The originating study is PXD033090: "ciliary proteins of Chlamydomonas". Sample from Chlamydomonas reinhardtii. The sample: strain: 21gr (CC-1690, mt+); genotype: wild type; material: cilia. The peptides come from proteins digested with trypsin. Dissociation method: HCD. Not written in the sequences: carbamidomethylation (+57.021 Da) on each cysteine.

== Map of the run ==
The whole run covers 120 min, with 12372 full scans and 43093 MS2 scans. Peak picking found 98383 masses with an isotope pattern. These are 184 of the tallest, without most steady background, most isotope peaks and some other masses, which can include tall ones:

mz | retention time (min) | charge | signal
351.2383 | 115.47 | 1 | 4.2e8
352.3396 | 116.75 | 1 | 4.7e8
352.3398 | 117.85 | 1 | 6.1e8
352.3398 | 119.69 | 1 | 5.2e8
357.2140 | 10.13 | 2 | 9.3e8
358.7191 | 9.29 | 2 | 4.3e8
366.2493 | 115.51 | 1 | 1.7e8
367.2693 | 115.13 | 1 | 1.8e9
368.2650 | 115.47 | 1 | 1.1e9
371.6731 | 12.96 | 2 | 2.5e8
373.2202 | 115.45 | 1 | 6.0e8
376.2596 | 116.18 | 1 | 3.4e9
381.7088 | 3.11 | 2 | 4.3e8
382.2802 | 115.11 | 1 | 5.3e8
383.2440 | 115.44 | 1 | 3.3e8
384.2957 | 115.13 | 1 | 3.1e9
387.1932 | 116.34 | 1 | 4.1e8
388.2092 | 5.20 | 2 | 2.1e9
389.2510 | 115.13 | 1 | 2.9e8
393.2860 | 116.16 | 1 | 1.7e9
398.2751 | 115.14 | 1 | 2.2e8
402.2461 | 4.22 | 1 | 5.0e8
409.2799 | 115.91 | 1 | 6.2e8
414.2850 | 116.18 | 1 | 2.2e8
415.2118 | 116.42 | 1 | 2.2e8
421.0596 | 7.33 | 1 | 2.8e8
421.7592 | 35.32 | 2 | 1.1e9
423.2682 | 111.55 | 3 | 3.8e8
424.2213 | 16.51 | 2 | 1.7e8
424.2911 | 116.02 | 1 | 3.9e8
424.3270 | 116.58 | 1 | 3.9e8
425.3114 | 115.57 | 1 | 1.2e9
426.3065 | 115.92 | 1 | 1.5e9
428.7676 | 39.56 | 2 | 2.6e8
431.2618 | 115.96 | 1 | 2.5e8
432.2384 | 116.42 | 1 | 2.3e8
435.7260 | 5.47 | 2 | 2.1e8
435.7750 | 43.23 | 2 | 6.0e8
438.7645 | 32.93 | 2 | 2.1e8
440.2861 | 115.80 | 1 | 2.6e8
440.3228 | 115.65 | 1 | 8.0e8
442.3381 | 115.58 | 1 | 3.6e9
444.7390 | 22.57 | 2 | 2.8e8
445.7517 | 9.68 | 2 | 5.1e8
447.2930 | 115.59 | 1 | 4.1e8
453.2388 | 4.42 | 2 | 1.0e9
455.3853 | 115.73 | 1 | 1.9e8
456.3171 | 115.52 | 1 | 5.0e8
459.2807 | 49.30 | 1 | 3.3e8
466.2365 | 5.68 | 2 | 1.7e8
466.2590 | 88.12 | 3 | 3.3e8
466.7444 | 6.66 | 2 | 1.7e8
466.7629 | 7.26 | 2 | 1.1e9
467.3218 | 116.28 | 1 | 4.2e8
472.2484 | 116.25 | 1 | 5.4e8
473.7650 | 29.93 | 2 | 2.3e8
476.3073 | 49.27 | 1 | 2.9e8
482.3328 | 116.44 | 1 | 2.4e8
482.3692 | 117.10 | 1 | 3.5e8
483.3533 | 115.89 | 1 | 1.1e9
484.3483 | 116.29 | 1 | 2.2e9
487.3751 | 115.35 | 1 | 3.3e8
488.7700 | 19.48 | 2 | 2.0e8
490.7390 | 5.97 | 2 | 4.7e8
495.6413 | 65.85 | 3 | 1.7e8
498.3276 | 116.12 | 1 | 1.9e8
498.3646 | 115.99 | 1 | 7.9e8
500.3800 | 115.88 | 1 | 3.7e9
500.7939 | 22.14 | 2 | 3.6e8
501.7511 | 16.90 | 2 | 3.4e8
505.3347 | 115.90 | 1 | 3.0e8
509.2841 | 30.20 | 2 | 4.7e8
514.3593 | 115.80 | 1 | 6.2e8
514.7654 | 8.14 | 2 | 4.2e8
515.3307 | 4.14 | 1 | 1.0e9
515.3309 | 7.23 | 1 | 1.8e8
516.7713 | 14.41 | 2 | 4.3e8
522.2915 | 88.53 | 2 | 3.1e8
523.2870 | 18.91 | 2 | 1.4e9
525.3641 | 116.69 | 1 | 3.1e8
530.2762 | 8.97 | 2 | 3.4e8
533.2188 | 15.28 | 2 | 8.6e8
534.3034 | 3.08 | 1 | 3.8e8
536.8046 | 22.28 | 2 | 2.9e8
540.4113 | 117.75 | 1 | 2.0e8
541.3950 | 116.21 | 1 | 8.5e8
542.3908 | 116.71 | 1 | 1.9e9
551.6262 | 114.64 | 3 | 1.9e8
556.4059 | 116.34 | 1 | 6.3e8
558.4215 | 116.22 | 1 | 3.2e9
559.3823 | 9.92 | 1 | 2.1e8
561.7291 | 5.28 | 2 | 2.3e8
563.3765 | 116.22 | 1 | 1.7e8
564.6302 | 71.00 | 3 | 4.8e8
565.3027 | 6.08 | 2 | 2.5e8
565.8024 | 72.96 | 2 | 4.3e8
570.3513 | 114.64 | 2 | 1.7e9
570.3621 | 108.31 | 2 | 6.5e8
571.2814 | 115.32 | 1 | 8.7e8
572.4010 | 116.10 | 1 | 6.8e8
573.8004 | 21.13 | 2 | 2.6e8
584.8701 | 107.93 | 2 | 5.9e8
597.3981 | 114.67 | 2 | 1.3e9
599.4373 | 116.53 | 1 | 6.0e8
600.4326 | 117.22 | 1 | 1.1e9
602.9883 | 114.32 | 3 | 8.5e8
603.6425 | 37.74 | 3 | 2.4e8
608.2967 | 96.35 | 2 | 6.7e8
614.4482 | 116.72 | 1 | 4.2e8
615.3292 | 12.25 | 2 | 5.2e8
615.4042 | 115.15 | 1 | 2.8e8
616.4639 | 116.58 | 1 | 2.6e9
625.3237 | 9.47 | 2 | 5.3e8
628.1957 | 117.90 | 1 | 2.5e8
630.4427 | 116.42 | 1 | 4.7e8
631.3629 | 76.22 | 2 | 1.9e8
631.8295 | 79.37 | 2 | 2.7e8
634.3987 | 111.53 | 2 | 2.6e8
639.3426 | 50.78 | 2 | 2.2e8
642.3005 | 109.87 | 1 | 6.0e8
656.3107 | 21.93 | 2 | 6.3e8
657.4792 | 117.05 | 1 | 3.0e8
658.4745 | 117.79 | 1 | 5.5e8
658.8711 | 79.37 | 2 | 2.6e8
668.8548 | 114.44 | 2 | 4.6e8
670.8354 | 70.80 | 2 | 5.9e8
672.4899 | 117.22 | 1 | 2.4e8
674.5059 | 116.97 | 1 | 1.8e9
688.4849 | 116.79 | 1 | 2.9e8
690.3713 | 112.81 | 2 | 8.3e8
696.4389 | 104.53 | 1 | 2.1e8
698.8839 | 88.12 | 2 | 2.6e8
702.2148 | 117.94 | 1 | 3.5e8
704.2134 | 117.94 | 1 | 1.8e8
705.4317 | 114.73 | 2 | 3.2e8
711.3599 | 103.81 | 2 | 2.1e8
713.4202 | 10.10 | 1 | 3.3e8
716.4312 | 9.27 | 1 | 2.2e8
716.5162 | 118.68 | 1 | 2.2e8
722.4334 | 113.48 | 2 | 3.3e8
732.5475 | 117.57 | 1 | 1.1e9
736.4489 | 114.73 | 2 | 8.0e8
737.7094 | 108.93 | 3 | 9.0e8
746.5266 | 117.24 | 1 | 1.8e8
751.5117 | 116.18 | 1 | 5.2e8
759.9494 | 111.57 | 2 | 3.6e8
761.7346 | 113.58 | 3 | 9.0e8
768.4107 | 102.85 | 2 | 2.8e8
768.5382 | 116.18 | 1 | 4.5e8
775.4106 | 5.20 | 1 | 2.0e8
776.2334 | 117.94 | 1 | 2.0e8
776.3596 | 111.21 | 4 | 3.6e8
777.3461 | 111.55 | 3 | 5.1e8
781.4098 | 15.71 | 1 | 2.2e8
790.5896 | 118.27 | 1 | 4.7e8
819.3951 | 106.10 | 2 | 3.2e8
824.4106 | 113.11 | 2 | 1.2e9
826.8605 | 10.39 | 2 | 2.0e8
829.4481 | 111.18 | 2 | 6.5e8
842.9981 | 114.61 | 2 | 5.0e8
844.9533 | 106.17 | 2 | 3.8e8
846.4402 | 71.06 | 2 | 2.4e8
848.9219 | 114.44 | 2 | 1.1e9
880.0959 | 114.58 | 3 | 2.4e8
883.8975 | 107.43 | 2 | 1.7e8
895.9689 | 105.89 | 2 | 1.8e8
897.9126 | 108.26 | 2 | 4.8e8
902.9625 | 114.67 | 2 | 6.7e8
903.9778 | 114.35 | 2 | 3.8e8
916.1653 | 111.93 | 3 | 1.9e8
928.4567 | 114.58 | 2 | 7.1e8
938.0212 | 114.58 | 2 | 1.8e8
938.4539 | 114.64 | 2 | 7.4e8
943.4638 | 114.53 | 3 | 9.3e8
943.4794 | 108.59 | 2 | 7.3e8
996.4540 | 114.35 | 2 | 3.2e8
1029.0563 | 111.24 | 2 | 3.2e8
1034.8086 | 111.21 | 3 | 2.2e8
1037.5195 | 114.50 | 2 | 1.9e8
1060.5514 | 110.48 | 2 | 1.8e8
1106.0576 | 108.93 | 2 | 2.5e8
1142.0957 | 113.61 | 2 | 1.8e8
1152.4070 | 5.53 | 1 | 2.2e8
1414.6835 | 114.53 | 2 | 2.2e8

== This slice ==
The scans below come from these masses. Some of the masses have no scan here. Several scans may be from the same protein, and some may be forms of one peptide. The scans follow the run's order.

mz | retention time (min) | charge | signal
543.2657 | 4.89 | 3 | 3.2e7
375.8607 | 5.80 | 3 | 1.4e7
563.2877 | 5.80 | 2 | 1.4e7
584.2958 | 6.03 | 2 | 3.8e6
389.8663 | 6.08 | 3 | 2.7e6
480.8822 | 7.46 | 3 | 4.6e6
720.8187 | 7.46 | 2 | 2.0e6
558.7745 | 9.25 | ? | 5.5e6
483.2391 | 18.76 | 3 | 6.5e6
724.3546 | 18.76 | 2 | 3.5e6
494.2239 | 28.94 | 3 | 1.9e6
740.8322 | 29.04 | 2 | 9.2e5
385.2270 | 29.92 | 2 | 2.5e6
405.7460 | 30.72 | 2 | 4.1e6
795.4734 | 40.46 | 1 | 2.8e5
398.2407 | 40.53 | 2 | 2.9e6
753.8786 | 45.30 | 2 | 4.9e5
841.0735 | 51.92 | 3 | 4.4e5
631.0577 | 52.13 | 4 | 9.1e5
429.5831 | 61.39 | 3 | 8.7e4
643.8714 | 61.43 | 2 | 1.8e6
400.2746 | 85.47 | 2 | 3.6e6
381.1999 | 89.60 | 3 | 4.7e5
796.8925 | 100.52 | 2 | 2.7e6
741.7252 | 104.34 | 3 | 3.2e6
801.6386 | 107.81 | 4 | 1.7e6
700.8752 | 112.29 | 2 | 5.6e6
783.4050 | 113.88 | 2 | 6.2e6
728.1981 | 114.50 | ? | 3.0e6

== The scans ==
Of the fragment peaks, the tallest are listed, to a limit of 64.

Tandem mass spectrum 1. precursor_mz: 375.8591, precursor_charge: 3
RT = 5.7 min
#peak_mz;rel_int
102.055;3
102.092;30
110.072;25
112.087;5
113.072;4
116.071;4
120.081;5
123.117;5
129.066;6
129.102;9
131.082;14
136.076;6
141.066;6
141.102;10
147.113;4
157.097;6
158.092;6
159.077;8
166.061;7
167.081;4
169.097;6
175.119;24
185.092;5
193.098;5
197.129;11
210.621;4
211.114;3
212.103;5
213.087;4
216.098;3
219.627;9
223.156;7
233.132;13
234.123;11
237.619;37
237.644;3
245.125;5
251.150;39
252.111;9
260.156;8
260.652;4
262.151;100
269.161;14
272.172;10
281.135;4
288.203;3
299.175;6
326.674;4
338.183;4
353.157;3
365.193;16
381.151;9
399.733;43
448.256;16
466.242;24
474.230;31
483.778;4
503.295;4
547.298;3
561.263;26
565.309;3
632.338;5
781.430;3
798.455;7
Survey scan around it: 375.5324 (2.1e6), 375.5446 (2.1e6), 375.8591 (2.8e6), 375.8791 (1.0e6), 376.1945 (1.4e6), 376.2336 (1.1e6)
Best hit: LHNTVSPDSR 99%
Annotated peaks:
110.07 → imm. H
112.09 → imm. R-17
157.10 → internal SP-28
158.09 → y1-17
167.08 → internal SP-18
175.12 → y1
185.09 → internal SP
213.09 → internal PD
216.10 → internal NT
223.16 → a2
237.62 → y4^2
245.13 → y2-17
251.15 → b2
252.11 → internal HN
262.15 → y2
281.14 → y5^2
326.67 → b6^2
353.16 → internal HNT
365.19 → b3
466.24 → b4
474.23 → y4
547.30 → b5-18
561.26 → y5
565.31 → b5

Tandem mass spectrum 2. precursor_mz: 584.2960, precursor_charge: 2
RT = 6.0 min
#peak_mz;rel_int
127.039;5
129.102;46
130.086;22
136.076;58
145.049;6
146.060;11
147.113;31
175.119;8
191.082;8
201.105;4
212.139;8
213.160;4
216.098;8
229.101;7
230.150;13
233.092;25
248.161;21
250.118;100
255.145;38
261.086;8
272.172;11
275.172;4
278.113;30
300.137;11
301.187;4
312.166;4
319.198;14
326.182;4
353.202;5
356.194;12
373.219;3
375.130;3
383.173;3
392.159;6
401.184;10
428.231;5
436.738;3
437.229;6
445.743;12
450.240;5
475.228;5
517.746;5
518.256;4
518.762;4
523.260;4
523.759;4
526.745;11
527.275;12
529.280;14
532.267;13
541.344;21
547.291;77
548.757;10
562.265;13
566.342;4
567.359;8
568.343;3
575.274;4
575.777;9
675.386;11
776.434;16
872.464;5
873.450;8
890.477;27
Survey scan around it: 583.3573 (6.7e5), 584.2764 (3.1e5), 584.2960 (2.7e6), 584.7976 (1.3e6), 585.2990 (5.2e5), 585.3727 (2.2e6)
Best hit: NYNTKPMATK 99%
Annotated peaks:
129.10 → y1-18
130.09 → y1-17
136.08 → imm. Y
147.11 → y1
201.11 → internal PM-28
216.10 → internal NT
229.10 → internal PM
230.15 → y2-18
248.16 → y2
250.12 → a2
261.09 → b2-17
278.11 → b2
300.14 → internal PMA
301.19 → y3-18
319.20 → y3
375.13 → b3-17
392.16 → b3
401.18 → internal PMAT
428.23 → internal KPMA
436.74 → y8-18^2
437.23 → y8-17^2
445.74 → y8^2
450.24 → y4
518.76 → y9-17^2
527.28 → y9^2
529.28 → y5-18
547.29 → y5
575.78 → parent-17^2
675.39 → y6
776.43 → y7
872.46 → y8-18
873.45 → y8-17
890.48 → y8

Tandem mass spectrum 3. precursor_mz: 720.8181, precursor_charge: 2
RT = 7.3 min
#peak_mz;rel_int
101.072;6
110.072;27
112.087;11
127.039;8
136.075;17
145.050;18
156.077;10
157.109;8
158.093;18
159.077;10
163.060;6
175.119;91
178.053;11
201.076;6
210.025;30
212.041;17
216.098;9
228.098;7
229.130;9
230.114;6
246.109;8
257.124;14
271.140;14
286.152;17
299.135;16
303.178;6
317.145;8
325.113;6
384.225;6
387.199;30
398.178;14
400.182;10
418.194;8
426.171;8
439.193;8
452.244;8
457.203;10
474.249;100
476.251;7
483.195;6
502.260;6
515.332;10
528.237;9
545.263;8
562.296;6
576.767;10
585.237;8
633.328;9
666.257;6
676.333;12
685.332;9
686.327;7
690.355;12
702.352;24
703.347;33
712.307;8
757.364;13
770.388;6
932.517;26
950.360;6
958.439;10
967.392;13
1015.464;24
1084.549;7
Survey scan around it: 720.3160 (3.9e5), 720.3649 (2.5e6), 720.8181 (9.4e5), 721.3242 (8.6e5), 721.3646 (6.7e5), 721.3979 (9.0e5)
Best hit: SSNHGGGSPADPMAR 90%
Annotated peaks:
110.07 → imm. H
112.09 → imm. R-17
157.11 → y1-18
158.09 → y1-17
175.12 → y1
229.13 → y2-17
299.14 → internal GGSP
398.18 → a4
426.17 → b4
474.25 → y4
483.20 → b5
576.77 → y12^2
666.26 → b8-18
712.31 → parent-17^2
757.36 → y7
950.36 → b11-17
958.44 → y10
967.39 → b11
1015.46 → y11
Probably co-isolated: SAGAAGGSLHASASAAR, charge 2, m/z 721.36; its peaks: b2 159.08, b3 216.10, y6 562.30, y7 633.33, y8 770.39, y12 1084.55

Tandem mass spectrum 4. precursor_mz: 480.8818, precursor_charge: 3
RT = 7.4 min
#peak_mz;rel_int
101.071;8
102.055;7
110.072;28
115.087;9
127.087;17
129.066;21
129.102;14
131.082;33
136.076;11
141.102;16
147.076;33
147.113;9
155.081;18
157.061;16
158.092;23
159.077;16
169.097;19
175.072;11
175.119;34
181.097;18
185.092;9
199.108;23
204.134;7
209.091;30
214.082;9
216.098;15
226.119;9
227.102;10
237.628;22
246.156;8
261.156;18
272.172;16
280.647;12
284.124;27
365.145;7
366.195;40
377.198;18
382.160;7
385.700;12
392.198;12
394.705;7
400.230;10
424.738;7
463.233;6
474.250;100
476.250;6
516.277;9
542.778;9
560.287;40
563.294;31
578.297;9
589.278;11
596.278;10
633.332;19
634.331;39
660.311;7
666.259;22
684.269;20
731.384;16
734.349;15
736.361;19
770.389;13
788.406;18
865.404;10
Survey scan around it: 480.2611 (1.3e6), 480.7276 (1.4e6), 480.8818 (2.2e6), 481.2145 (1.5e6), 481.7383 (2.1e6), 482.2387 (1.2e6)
Best hit: SSNHGGGSPADPMAR 99%
Annotated peaks:
110.07 → imm. H
147.08 → a2
157.06 → b2-18
158.09 → y1-17
175.07 → b2
175.12 → y1
237.63 → y4^2
246.16 → y2
284.12 → internal PAD
377.20 → y3
382.16 → b9-18^2
474.25 → y4
589.28 → y5
660.31 → y6
666.26 → b8-18
684.27 → b8

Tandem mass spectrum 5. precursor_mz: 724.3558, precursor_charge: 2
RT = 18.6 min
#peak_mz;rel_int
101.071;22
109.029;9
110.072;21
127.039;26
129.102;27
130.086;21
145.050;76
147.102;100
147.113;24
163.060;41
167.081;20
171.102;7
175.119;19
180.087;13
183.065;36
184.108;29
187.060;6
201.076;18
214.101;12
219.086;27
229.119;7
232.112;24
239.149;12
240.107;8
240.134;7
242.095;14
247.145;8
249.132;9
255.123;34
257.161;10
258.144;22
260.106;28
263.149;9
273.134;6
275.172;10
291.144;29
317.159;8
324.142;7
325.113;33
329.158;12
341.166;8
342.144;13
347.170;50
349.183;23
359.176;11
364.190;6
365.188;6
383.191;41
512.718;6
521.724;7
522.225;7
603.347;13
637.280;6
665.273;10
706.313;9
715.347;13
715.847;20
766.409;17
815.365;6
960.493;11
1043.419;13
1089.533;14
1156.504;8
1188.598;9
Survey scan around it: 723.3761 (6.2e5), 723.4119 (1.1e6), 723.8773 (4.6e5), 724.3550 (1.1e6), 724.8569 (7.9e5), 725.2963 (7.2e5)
Best hit: QMVEGHYTNLQK 99%
Annotated peaks:
101.07 → a1
110.07 → imm. H
129.10 → y1-18
130.09 → y1-17
147.11 → y1
232.11 → a2
242.10 → b2-18
257.16 → y2-18
258.14 → y2-17
260.11 → b2
275.17 → y2
341.17 → b3-18
359.18 → b3
521.72 → b9-18^2
522.23 → b9-18^2+i
603.35 → y5
665.27 → b6-17
715.35 → parent-18^2
715.85 → parent-17^2
766.41 → y6
960.49 → y8
1043.42 → b9-17
1089.53 → y9
1156.50 → b10-17
1188.60 → y10

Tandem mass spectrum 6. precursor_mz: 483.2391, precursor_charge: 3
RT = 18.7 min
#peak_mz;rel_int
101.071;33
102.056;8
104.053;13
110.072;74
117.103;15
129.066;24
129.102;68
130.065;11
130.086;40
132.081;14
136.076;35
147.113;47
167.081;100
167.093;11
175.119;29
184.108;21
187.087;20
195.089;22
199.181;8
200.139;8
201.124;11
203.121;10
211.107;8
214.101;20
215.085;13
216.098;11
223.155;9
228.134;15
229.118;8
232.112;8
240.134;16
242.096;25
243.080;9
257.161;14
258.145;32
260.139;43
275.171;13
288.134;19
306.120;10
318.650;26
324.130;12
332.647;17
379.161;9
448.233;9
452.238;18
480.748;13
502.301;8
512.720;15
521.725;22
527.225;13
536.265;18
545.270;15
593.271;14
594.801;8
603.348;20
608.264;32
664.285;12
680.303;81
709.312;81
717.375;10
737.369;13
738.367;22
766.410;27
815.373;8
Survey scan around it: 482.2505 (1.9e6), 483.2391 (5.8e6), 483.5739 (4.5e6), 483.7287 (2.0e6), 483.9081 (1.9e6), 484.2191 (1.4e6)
Same neutral mass as scan 5, in a different charge state and at about the same time. The peaks in common include that scan's y1, y2, y5 and y6.
Best hit: QMVEGHYTNLQK 99%
Annotated peaks:
101.07 → a1
102.06 → imm. E
104.05 → imm. M
110.07 → imm. H
129.10 → y1-18
130.09 → y1-17
136.08 → imm. Y
147.11 → y1
232.11 → a2
242.10 → b2-18
243.08 → b2-17
257.16 → y2-18
258.15 → y2-17
275.17 → y2
306.12 → internal EGH-18
324.13 → internal EGH
332.65 → b6-18^2
379.16 → internal YTN
452.24 → y7^2
480.75 → y8^2
502.30 → y4
521.73 → b9-18^2
527.23 → b5-18
536.27 → y9-18^2
545.27 → y9^2
594.80 → y10^2
603.35 → y5
664.29 → b6-18
766.41 → y6

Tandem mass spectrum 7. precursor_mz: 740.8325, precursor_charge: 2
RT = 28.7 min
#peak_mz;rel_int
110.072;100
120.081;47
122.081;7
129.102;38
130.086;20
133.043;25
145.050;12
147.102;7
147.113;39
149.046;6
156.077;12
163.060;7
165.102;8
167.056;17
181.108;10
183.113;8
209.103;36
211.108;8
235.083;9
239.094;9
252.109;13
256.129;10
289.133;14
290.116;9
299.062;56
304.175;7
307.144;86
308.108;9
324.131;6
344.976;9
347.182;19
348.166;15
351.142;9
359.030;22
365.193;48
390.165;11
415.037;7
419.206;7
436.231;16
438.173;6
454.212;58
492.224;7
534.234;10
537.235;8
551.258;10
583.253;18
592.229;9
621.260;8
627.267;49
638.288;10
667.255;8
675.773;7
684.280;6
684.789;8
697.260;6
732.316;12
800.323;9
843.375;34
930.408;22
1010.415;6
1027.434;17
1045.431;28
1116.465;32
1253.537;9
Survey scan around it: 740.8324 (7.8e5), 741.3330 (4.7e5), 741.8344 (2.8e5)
Best hit: LNHADSPYEFCK 99%
Annotated peaks:
110.07 → imm. H
120.08 → imm. F
129.10 → y1-18
130.09 → y1-17
133.04 → imm. C(cam)
147.11 → y1
181.11 → internal HA-28
209.10 → internal HA
211.11 → b2-17
252.11 → internal NH
289.13 → y2-18
290.12 → y2-17
307.14 → y2
308.11 → internal FC
324.13 → internal HAD
347.18 → b3-18
348.17 → b3-17
365.19 → b3
390.17 → internal PYE
419.21 → b4-17
436.23 → b4
438.17 → internal NHAD
454.21 → y3
534.23 → b5-17
537.24 → internal PYEF
551.26 → b5
583.25 → y4
621.26 → b6-17
627.27 → y10^2
638.29 → b6
675.77 → y11-17^2
732.32 → parent-17^2
843.38 → y6
930.41 → y7
1010.42 → b9-17
1045.43 → y8
1116.47 → y9
1253.54 → y10

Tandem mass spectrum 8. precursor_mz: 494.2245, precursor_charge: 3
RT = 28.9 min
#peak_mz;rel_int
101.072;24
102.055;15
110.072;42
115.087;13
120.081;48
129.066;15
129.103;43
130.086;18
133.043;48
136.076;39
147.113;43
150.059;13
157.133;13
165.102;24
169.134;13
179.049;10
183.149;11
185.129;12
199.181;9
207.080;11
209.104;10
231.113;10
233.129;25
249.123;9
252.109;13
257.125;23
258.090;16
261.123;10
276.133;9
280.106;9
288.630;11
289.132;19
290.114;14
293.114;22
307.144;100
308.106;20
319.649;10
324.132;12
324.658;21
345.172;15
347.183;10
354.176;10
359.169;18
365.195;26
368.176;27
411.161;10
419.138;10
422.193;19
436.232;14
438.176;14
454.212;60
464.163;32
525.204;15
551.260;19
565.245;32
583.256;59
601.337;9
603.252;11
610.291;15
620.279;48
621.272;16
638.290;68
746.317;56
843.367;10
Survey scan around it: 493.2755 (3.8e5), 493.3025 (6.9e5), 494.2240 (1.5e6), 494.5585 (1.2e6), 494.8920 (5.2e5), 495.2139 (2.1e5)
Same neutral mass as scan 7, in a different charge state and at about the same time. The peaks in common include scan 7's b4, b5, b6, y1, y2, y3, y4 and y6.
Best hit: LNHADSPYEFCK 99%
Annotated peaks:
102.06 → imm. E
110.07 → imm. H
120.08 → imm. F
129.10 → y1-18
130.09 → y1-17
133.04 → imm. C(cam)
136.08 → imm. Y
147.11 → y1
209.10 → internal HA
233.13 → internal PY-28
252.11 → internal NH
261.12 → internal PY
276.13 → b5^2
289.13 → y2-18
290.11 → y2-17
293.11 → internal YE
307.14 → y2
308.11 → internal FC
319.65 → b6^2
324.13 → internal HAD
347.18 → b3-18
359.17 → b7-18^2
365.20 → b3
368.18 → b7^2
411.16 → internal HADS
422.19 → y6^2
436.23 → b4
438.18 → internal NHAD
454.21 → y3
551.26 → b5
565.25 → y4-18
583.26 → y4
610.29 → a6
620.28 → b6-18
638.29 → b6
746.32 → y5
843.37 → y6

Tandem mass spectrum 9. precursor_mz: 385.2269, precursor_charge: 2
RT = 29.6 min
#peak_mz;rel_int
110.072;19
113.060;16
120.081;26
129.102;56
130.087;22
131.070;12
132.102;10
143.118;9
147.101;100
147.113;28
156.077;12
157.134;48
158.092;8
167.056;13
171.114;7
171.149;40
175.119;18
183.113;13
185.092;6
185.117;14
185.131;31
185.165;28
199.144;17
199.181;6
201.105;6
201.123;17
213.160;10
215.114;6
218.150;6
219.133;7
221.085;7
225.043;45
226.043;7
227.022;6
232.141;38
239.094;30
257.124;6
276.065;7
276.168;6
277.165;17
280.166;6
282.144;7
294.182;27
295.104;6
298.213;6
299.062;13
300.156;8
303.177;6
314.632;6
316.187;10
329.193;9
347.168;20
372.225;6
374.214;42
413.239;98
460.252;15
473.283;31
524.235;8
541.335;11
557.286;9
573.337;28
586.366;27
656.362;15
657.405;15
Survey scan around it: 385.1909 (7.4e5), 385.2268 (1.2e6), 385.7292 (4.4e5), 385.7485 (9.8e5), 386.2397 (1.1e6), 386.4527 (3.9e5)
Best hit: LDKPPSI 45%; LDKPPSL 45%
These differ only by I and L, which have the same mass.
Annotated peaks (top candidate):
132.10 → y1
201.12 → a2
219.13 → y2
316.19 → y3
413.24 → y4
541.34 → y5
656.36 → y6

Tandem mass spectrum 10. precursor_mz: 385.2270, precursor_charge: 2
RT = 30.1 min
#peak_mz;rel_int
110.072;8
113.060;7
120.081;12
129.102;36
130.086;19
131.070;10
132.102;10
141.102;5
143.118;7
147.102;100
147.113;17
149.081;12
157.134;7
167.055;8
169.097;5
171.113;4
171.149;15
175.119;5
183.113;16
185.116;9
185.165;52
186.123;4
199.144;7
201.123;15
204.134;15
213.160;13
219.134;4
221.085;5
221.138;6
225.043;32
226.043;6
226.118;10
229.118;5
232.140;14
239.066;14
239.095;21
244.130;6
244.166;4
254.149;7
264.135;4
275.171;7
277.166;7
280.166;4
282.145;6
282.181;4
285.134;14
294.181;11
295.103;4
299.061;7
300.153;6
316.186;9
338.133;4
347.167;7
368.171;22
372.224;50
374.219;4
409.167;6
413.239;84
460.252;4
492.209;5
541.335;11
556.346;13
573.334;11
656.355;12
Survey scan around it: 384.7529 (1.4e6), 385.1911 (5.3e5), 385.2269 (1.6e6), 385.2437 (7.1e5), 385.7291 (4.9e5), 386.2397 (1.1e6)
Best hit: LDKPPSI 50%; LDKPPSL 50%
These differ only by I and L, which have the same mass.
Annotated peaks (top candidate):
132.10 → y1
201.12 → a2
219.13 → y2
229.12 → b2
316.19 → y3
413.24 → y4
541.34 → y5
656.36 → y6

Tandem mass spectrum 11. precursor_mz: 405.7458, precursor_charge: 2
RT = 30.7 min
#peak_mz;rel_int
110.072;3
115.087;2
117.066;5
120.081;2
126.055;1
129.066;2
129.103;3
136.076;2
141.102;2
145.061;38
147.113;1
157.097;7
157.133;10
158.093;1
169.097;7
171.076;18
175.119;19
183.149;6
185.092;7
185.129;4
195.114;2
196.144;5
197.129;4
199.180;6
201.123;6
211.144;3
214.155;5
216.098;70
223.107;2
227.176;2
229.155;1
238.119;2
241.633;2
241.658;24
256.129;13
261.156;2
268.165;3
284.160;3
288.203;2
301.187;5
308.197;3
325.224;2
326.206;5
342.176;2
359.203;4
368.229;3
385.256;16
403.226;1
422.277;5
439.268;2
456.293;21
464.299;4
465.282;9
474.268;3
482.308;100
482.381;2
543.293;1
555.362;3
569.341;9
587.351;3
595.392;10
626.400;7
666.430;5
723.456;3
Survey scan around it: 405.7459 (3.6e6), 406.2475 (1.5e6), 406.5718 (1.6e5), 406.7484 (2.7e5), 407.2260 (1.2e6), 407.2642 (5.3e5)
Best hit: SGALPPLR 99%
Annotated peaks:
117.07 → a2
129.07 → internal GA
145.06 → b2
157.13 → internal AL-28
158.09 → y1-17
175.12 → y1
183.15 → internal LP-28
185.13 → internal AL
195.11 → internal PP
211.14 → internal LP
216.10 → b3
241.66 → y4^2
288.20 → y2
308.20 → internal LPP
368.23 → y3-17
385.26 → y3
464.30 → y4-18
465.28 → y4-17
482.31 → y4
595.39 → y5
666.43 → y6
723.46 → y7

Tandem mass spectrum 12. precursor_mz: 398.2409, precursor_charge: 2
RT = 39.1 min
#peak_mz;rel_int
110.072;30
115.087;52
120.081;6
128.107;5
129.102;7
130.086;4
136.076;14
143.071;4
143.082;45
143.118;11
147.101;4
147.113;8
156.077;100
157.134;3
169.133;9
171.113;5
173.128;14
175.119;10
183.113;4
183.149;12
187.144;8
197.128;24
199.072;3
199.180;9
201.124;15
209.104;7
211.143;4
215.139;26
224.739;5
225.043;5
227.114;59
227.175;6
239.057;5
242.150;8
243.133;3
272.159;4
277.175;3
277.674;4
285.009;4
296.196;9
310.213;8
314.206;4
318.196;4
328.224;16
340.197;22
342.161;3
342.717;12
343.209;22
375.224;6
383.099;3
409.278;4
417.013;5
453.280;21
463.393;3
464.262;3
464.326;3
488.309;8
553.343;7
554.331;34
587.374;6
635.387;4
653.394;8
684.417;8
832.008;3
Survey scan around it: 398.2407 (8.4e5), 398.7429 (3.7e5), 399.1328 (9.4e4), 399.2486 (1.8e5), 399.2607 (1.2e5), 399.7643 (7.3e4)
Best hit: AAVTLLAH 99%
Annotated peaks:
110.07 → imm. H
115.09 → a2
143.08 → b2
143.12 → internal AV-28
156.08 → y1
171.11 → internal AV
173.13 → internal VT-28
183.11 → internal VT-18
187.14 → internal TL-28
197.13 → internal TL-18
199.18 → internal LL-28
201.12 → internal VT
209.10 → y2-18
215.14 → internal TL
227.11 → y2
227.18 → internal LL
242.15 → b3
272.16 → internal AVT
296.20 → internal VTL-18
310.21 → internal TLL-18
314.21 → internal VTL
318.20 → y6-18^2
328.22 → internal TLL
340.20 → y3
453.28 → y4
554.33 → y5
635.39 → y6-18
653.39 → y6

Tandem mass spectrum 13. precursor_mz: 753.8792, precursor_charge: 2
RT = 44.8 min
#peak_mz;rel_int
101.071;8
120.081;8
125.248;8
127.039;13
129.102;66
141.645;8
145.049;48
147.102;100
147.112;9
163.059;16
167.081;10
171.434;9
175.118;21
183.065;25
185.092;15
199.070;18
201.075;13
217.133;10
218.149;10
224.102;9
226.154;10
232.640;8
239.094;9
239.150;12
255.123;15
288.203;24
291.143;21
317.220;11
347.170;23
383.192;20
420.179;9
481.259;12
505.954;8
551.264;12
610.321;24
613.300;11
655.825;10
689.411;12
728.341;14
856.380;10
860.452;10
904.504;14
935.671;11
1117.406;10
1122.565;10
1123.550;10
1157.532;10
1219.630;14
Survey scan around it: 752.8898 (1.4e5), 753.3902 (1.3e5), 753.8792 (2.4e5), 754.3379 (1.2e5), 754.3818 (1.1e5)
Best hit: ESAPSMSQTTAVVAK 99%
Annotated peaks:
101.07 → imm. Q
129.10 → y1-18
147.11 → y1
199.07 → b2-18
218.15 → y2
317.22 → y3
610.32 → y12^2
689.41 → y7
904.50 → y9
1122.57 → y11
1219.63 → y12

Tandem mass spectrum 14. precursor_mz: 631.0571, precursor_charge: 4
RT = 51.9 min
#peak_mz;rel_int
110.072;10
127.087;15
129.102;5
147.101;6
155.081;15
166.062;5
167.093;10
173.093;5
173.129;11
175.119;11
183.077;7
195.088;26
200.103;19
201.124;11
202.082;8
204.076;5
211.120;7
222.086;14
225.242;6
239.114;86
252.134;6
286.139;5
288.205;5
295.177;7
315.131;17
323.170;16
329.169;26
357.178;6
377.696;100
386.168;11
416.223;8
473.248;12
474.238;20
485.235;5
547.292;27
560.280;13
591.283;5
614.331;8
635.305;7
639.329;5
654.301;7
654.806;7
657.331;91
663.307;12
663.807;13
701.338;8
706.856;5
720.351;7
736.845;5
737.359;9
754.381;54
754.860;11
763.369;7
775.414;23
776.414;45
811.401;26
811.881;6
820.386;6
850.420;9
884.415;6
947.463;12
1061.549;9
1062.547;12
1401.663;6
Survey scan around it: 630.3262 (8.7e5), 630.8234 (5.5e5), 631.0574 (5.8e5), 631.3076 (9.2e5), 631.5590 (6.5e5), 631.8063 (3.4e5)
Best hit: THPGPAPPSHMASGLSNAGPPSGPGSR 90%
Annotated peaks:
110.07 → imm. H
127.09 → internal PG-28
155.08 → internal PG
173.13 → internal LS-28
175.12 → y1
200.10 → y4-17^2
201.12 → internal LS
202.08 → internal SN
211.12 → a2
239.11 → b2
252.13 → internal PGP
323.17 → internal PGPA
329.17 → y7^2
377.70 → y8^2
416.22 → y4
473.25 → y5
560.28 → y6
591.28 → b12^2
654.30 → b14-18^2
654.81 → b14-18^2+i
657.33 → y7
663.31 → b14^2
663.81 → b14^2+i
754.38 → y8
763.37 → b16^2
811.40 → y9
820.39 → b17^2
884.42 → b19^2
Probably co-isolated: AQDAVPIGTMTR, charge 2, m/z 630.33; its peaks: b3 315.13, b4 386.17, b5 485.24, y7 775.41

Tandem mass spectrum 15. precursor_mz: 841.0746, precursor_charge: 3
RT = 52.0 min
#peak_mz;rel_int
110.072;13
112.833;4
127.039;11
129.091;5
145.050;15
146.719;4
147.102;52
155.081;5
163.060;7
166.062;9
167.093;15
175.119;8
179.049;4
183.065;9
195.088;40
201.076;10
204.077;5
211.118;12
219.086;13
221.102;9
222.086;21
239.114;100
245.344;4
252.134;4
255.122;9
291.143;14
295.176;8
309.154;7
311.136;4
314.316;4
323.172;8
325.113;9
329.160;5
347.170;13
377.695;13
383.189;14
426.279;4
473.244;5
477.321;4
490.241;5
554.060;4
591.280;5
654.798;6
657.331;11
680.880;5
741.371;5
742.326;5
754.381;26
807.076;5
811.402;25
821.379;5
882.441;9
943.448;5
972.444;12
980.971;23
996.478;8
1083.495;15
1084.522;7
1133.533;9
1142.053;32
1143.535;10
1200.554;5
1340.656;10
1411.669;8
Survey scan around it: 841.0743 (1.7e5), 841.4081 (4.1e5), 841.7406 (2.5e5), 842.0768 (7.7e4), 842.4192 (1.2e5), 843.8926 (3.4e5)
The same neutral mass as scan 14, in a different charge state and at about the same time. The peaks in common include that scan's b2, b12^2, y1, y5, y7, y8, y8^2 and y9.
Best hit: THPGPAPPSHMASGLSNAGPPSGPGSR 90%
Annotated peaks:
110.07 → imm. H
155.08 → internal PG
175.12 → y1
211.12 → a2
221.10 → b2-18
239.11 → b2
252.13 → internal PGP
323.17 → internal PGPA
377.70 → y8^2
473.24 → y5
490.24 → b5
591.28 → b12^2
657.33 → y7
754.38 → y8
811.40 → y9
882.44 → y10
972.44 → b21-18^2
980.97 → y21^2
996.48 → y11
1084.52 → y24-18^2
1133.53 → y25-17^2
1142.05 → y25^2
1340.66 → y15
1411.67 → y16

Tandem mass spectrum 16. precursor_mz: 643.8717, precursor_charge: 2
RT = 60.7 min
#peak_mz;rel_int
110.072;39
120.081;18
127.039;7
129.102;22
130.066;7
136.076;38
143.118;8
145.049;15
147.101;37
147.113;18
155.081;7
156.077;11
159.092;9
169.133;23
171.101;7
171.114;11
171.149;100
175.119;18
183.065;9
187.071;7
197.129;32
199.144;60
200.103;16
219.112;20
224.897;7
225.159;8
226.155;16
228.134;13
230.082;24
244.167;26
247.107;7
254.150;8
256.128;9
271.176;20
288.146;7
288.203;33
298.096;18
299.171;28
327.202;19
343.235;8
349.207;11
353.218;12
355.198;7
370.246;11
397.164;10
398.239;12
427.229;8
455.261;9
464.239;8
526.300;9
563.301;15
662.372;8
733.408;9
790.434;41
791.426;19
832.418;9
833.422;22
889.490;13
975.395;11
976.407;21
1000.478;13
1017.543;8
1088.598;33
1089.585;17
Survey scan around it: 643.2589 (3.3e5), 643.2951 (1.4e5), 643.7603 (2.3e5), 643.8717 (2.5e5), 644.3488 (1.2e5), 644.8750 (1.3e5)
Best hit: VVAGAVGAVVDTTK 99%
Annotated peaks:
129.10 → y1-18
147.11 → y1
171.15 → a2
199.14 → b2
200.10 → internal AGA
228.13 → internal VAG
299.17 → internal VAGA
327.20 → b4
349.21 → y3
370.25 → a5
398.24 → b5
464.24 → y4
563.30 → y5
662.37 → y6
733.41 → y7
790.43 → y8
889.49 → y9
1017.54 → y11
1088.60 → y12

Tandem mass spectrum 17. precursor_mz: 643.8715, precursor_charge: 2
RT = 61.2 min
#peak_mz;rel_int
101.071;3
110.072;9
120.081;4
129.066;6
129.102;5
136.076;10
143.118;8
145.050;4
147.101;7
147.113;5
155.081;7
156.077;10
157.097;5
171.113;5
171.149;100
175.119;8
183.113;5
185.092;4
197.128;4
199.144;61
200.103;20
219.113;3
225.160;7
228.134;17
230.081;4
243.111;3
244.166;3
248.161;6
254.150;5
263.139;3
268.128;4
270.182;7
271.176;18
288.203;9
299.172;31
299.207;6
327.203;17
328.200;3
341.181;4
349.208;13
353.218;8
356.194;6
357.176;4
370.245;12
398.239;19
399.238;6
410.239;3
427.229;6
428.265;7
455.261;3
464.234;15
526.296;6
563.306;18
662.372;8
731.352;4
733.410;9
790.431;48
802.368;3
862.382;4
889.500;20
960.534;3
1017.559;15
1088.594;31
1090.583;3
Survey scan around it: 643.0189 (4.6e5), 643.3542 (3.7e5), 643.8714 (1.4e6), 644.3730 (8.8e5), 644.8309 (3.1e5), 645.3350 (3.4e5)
The same precursor as scan 16. Recurring here: scan 16's y4, y5, y6, y7, y8, y9, y11 and y12.
Best hit: VVAGAVGAVVDTTK 99%
Annotated peaks:
101.07 → internal AG-28
129.07 → internal AG
129.10 → y1-18
143.12 → internal VA-28
147.11 → y1
157.10 → internal VG
171.11 → internal VA
171.15 → a2
199.14 → b2
200.10 → internal AGA
228.13 → internal VAG
248.16 → y2
270.18 → b3
299.17 → internal VAGA
299.21 → a4
327.20 → b4
349.21 → y3
370.25 → a5
398.24 → b5
464.23 → y4
563.31 → y5
662.37 → y6
733.41 → y7
790.43 → y8
889.50 → y9
960.53 → y10
1017.56 → y11
1088.59 → y12

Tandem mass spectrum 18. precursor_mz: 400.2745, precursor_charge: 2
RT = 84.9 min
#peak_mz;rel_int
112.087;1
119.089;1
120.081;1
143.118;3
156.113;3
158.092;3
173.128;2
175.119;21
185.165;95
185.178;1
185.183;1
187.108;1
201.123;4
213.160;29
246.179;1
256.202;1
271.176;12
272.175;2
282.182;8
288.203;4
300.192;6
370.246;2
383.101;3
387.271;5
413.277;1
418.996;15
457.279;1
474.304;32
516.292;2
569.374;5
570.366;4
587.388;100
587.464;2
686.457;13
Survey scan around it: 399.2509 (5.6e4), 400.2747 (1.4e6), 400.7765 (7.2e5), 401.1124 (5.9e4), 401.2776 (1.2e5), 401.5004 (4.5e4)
Best hit: LVLSVLR 99%
Annotated peaks:
112.09 → imm. R-17
158.09 → y1-17
173.13 → internal LS-28
175.12 → y1
185.17 → a2
187.11 → internal SV
201.12 → internal LS
213.16 → b2
271.18 → y2-17
282.18 → internal VLS-18
288.20 → y2
300.19 → internal VLS
370.25 → y3-17
387.27 → y3
413.28 → b4
457.28 → y4-17
474.30 → y4
569.37 → y5-18
570.37 → y5-17
587.39 → y5
686.46 → y6

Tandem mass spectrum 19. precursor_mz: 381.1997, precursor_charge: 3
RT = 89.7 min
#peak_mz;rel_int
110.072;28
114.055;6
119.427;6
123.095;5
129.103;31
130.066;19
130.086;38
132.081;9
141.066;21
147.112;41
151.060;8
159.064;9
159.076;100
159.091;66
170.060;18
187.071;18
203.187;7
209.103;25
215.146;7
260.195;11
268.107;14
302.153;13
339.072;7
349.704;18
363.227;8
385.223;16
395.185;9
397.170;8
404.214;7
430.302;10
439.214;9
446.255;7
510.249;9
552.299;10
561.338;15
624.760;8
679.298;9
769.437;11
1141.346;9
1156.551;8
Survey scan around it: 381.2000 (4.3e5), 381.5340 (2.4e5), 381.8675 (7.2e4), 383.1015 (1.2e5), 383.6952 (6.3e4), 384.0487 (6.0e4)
Best hit: DAWAHMGLLK 99%
Annotated peaks:
110.07 → imm. H
129.10 → y1-18
130.09 → y1-17
147.11 → y1
159.08 → a2
159.09 → imm. W
187.07 → b2
209.10 → internal AH
260.20 → y2
302.15 → internal MGL
349.70 → y6^2
385.22 → y7^2
395.19 → internal WAH
430.30 → y4
439.21 → internal HMGL
561.34 → y5
769.44 → y7

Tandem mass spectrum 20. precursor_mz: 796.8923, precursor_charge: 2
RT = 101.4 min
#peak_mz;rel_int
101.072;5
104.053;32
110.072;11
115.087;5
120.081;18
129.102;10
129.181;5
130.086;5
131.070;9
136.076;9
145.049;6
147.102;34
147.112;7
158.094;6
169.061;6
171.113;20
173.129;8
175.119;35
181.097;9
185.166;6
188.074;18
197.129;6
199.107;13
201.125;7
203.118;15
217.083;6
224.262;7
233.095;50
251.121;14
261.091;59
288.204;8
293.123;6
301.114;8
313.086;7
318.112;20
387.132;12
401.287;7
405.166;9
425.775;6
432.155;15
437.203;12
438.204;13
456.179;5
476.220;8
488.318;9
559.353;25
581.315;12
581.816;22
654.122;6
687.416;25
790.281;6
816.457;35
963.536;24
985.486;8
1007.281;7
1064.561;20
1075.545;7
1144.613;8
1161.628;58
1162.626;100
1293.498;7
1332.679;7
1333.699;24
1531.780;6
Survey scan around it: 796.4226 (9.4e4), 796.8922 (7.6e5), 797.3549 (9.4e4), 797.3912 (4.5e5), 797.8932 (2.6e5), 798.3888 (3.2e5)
Best hit: MEGNPTFEQASLLR 99%
Annotated peaks:
101.07 → imm. Q
104.05 → imm. M
120.08 → imm. F
158.09 → y1-17
171.11 → internal PT-28
173.13 → internal SL-28
175.12 → y1
181.10 → internal PT-18
199.11 → internal PT
201.13 → internal SL
233.10 → a2
261.09 → b2
288.20 → y2
301.11 → internal EGN
318.11 → b3
401.29 → y3
432.16 → b4
488.32 → y4
559.35 → y5
581.32 → y10^2
687.42 → y6
816.46 → y7
963.54 → y8
1064.56 → y9
1144.61 → y10-17
1161.63 → y10
1332.68 → y12

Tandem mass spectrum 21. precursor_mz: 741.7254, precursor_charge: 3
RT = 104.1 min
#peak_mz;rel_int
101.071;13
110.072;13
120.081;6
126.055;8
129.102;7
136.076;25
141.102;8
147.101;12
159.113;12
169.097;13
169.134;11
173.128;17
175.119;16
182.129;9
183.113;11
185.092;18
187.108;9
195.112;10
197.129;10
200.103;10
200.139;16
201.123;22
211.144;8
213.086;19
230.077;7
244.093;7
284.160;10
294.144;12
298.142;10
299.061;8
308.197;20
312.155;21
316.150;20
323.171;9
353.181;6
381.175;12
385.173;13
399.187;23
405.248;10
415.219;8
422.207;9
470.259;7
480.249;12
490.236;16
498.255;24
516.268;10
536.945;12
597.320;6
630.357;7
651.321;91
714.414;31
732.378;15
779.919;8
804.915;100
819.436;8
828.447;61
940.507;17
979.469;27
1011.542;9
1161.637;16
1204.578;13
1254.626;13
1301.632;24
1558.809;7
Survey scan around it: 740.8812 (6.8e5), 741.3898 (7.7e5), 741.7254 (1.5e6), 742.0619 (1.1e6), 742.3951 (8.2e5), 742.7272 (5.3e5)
Best hit: TVDSLVPPLPPQPPSHQNSGR 90%
Annotated peaks:
101.07 → imm. Q
110.07 → imm. H
169.13 → internal VP-28
173.13 → a2
175.12 → y1
183.11 → b2-18
185.09 → internal PS
195.11 → internal PP
197.13 → internal VP
201.12 → b2
211.14 → internal PL
298.14 → b3-18
308.20 → internal PPL
316.15 → b3
323.17 → internal PPQ
385.17 → b4-18
405.25 → internal PPLP
415.22 → internal VDSL
490.24 → y9^2
498.26 → b5-18
516.27 → b5
597.32 → b6-18
630.36 → internal PPLPPQ
651.32 → y12^2
804.92 → y15^2
979.47 → y9
1204.58 → y11
1301.63 → y12

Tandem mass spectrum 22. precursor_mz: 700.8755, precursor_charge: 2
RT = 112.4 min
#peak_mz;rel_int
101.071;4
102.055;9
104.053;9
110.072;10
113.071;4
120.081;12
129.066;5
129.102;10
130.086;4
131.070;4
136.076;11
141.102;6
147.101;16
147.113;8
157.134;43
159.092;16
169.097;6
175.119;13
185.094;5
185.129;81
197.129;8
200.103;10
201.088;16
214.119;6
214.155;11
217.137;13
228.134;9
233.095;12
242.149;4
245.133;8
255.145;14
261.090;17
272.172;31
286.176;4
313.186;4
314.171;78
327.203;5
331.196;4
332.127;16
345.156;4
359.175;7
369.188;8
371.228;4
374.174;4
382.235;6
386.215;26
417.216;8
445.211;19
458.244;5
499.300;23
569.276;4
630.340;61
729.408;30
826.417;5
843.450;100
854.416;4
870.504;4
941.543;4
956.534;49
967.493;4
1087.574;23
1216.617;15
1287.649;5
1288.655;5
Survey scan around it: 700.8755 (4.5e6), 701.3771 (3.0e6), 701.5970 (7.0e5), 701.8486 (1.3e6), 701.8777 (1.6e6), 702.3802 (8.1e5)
Best hit: LAEMINVMINPR 99%
Annotated peaks:
102.06 → imm. E
104.05 → imm. M
157.13 → a2
175.12 → y1
185.13 → b2
201.09 → internal AE
214.12 → internal NV
217.14 → internal MI-28
228.13 → internal IN
233.10 → internal EM-28
245.13 → internal MI
255.15 → y2-17
261.09 → internal EM
272.17 → y2
286.18 → a3
314.17 → b3
327.20 → internal INV
332.13 → internal AEM
345.16 → internal NVM
359.18 → internal MIN
369.19 → y3-17
374.17 → internal EMI
386.22 → y3
417.22 → a4
445.21 → b4
458.24 → internal MINV
499.30 → y4
630.34 → y5
729.41 → y6
826.42 → y7-17
843.45 → y7
956.53 → y8
1087.57 → y9
1216.62 → y10
1287.65 → y11
1288.66 → y11+i

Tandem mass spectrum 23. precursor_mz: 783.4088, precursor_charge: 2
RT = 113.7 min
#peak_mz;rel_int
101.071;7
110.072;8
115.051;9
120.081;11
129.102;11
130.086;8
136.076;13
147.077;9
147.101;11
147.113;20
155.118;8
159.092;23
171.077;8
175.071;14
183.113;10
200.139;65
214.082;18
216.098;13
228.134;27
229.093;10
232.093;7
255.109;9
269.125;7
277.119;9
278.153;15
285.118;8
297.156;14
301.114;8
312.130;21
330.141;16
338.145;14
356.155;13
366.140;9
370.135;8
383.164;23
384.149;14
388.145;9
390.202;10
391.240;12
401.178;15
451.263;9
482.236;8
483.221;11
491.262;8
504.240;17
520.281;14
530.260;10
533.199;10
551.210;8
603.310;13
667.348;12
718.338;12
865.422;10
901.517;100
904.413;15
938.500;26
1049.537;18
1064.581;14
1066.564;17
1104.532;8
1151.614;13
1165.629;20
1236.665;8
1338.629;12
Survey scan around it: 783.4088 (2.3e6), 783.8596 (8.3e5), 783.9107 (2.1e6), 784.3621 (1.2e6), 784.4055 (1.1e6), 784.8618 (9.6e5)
Best hit: GGNTAVQGTLFEIMK 99%
Annotated peaks:
101.07 → imm. Q
115.05 → b2
120.08 → imm. F
129.10 → y1-18
130.09 → y1-17
147.11 → y1
229.09 → b3
278.15 → y2
312.13 → b4-18
330.14 → b4
383.16 → b5-18
384.15 → b5-17
390.20 → internal LFE
391.24 → y3
401.18 → b5
482.24 → b6-18
483.22 → b6-17
520.28 → y4
667.35 → y5
938.50 → y8
1049.54 → y9-17
1066.56 → y9
1165.63 → y10
1236.67 → y11

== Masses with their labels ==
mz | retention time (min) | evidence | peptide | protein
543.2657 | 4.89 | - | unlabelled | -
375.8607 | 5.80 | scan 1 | LHNTVSPDSR | MIR domain-containing protein (A0A2K3CTW4)
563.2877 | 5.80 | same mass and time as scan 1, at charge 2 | LHNTVSPDSR | MIR domain-containing protein (A0A2K3CTW4)
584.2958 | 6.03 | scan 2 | NYNTKPMATK | MIR domain-containing protein (A0A2K3CTW4)
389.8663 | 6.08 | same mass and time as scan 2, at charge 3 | NYNTKPMATK | MIR domain-containing protein (A0A2K3CTW4)
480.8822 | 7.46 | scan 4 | SSNHGGGSPADPMAR | MIR domain-containing protein (A0A2K3CTW4)
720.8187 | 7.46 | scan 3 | SSNHGGGSPADPMAR | MIR domain-containing protein (A0A2K3CTW4)
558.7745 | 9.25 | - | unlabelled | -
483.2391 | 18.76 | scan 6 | QMVEGHYTNLQK | MIR domain-containing protein (A0A2K3CTW4)
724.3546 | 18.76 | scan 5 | QMVEGHYTNLQK | MIR domain-containing protein (A0A2K3CTW4)
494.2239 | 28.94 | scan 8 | LNHADSPYEFCK | MIR domain-containing protein (A0A2K3CTW4)
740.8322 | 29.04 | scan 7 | LNHADSPYEFCK | MIR domain-containing protein (A0A2K3CTW4)
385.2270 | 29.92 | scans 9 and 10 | LDKPPSI (I or L uncertain) | MIR domain-containing protein (A0A2K3CTW4)
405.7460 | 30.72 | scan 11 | SGALPPLR | MIR domain-containing protein (A0A2K3CTW4)
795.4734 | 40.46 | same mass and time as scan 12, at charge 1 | AAVTLLAH | MIR domain-containing protein (A0A2K3CTW4)
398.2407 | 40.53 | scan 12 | AAVTLLAH | MIR domain-containing protein (A0A2K3CTW4)
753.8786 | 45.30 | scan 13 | ESAPSMSQTTAVVAK | MIR domain-containing protein (A0A2K3CTW4)
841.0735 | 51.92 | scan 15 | THPGPAPPSHMASGLSNAGPPSGPGSR | MIR domain-containing protein (A0A2K3CTW4)
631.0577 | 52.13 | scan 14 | THPGPAPPSHMASGLSNAGPPSGPGSR | MIR domain-containing protein (A0A2K3CTW4)
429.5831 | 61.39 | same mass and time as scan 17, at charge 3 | VVAGAVGAVVDTTK | MIR domain-containing protein (A0A2K3CTW4)
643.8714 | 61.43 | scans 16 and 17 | VVAGAVGAVVDTTK | MIR domain-containing protein (A0A2K3CTW4)
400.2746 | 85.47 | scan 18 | LVLSVLR | MIR domain-containing protein (A0A2K3CTW4)
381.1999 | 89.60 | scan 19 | DAWAHMGLLK | MIR domain-containing protein (A0A2K3CTW4)
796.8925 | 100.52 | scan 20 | MEGNPTFEQASLLR | MIR domain-containing protein (A0A2K3CTW4)
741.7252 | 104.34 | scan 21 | TVDSLVPPLPPQPPSHQNSGR | MIR domain-containing protein (A0A2K3CTW4)
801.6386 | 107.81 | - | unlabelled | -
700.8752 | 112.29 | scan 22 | LAEMINVMINPR | MIR domain-containing protein (A0A2K3CTW4)
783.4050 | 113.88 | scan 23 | GGNTAVQGTLFEIMK | MIR domain-containing protein (A0A2K3CTW4)
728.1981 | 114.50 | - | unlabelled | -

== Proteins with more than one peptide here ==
- Scans 1, 2, 3, 4, 5, 6, 7, 8, 9, 10, 11, 12, 13, 14, 15, 16, 17, 18, 19, 20, 21, 22 and 23: 17 peptides of MIR domain-containing protein (CHLRE_16g665450v5, A0A2K3CTW4). These scans cover residues 1864-1873, 1880-1894, 1910-1921, 1944-1957, 2037-2046, 2080-2087, 2106-2120, 2169-2182, 2205-2252, 2254-2268, 2309-2315, 2329-2336, 2387-2417 and 2712-2721 of its 3210 residues.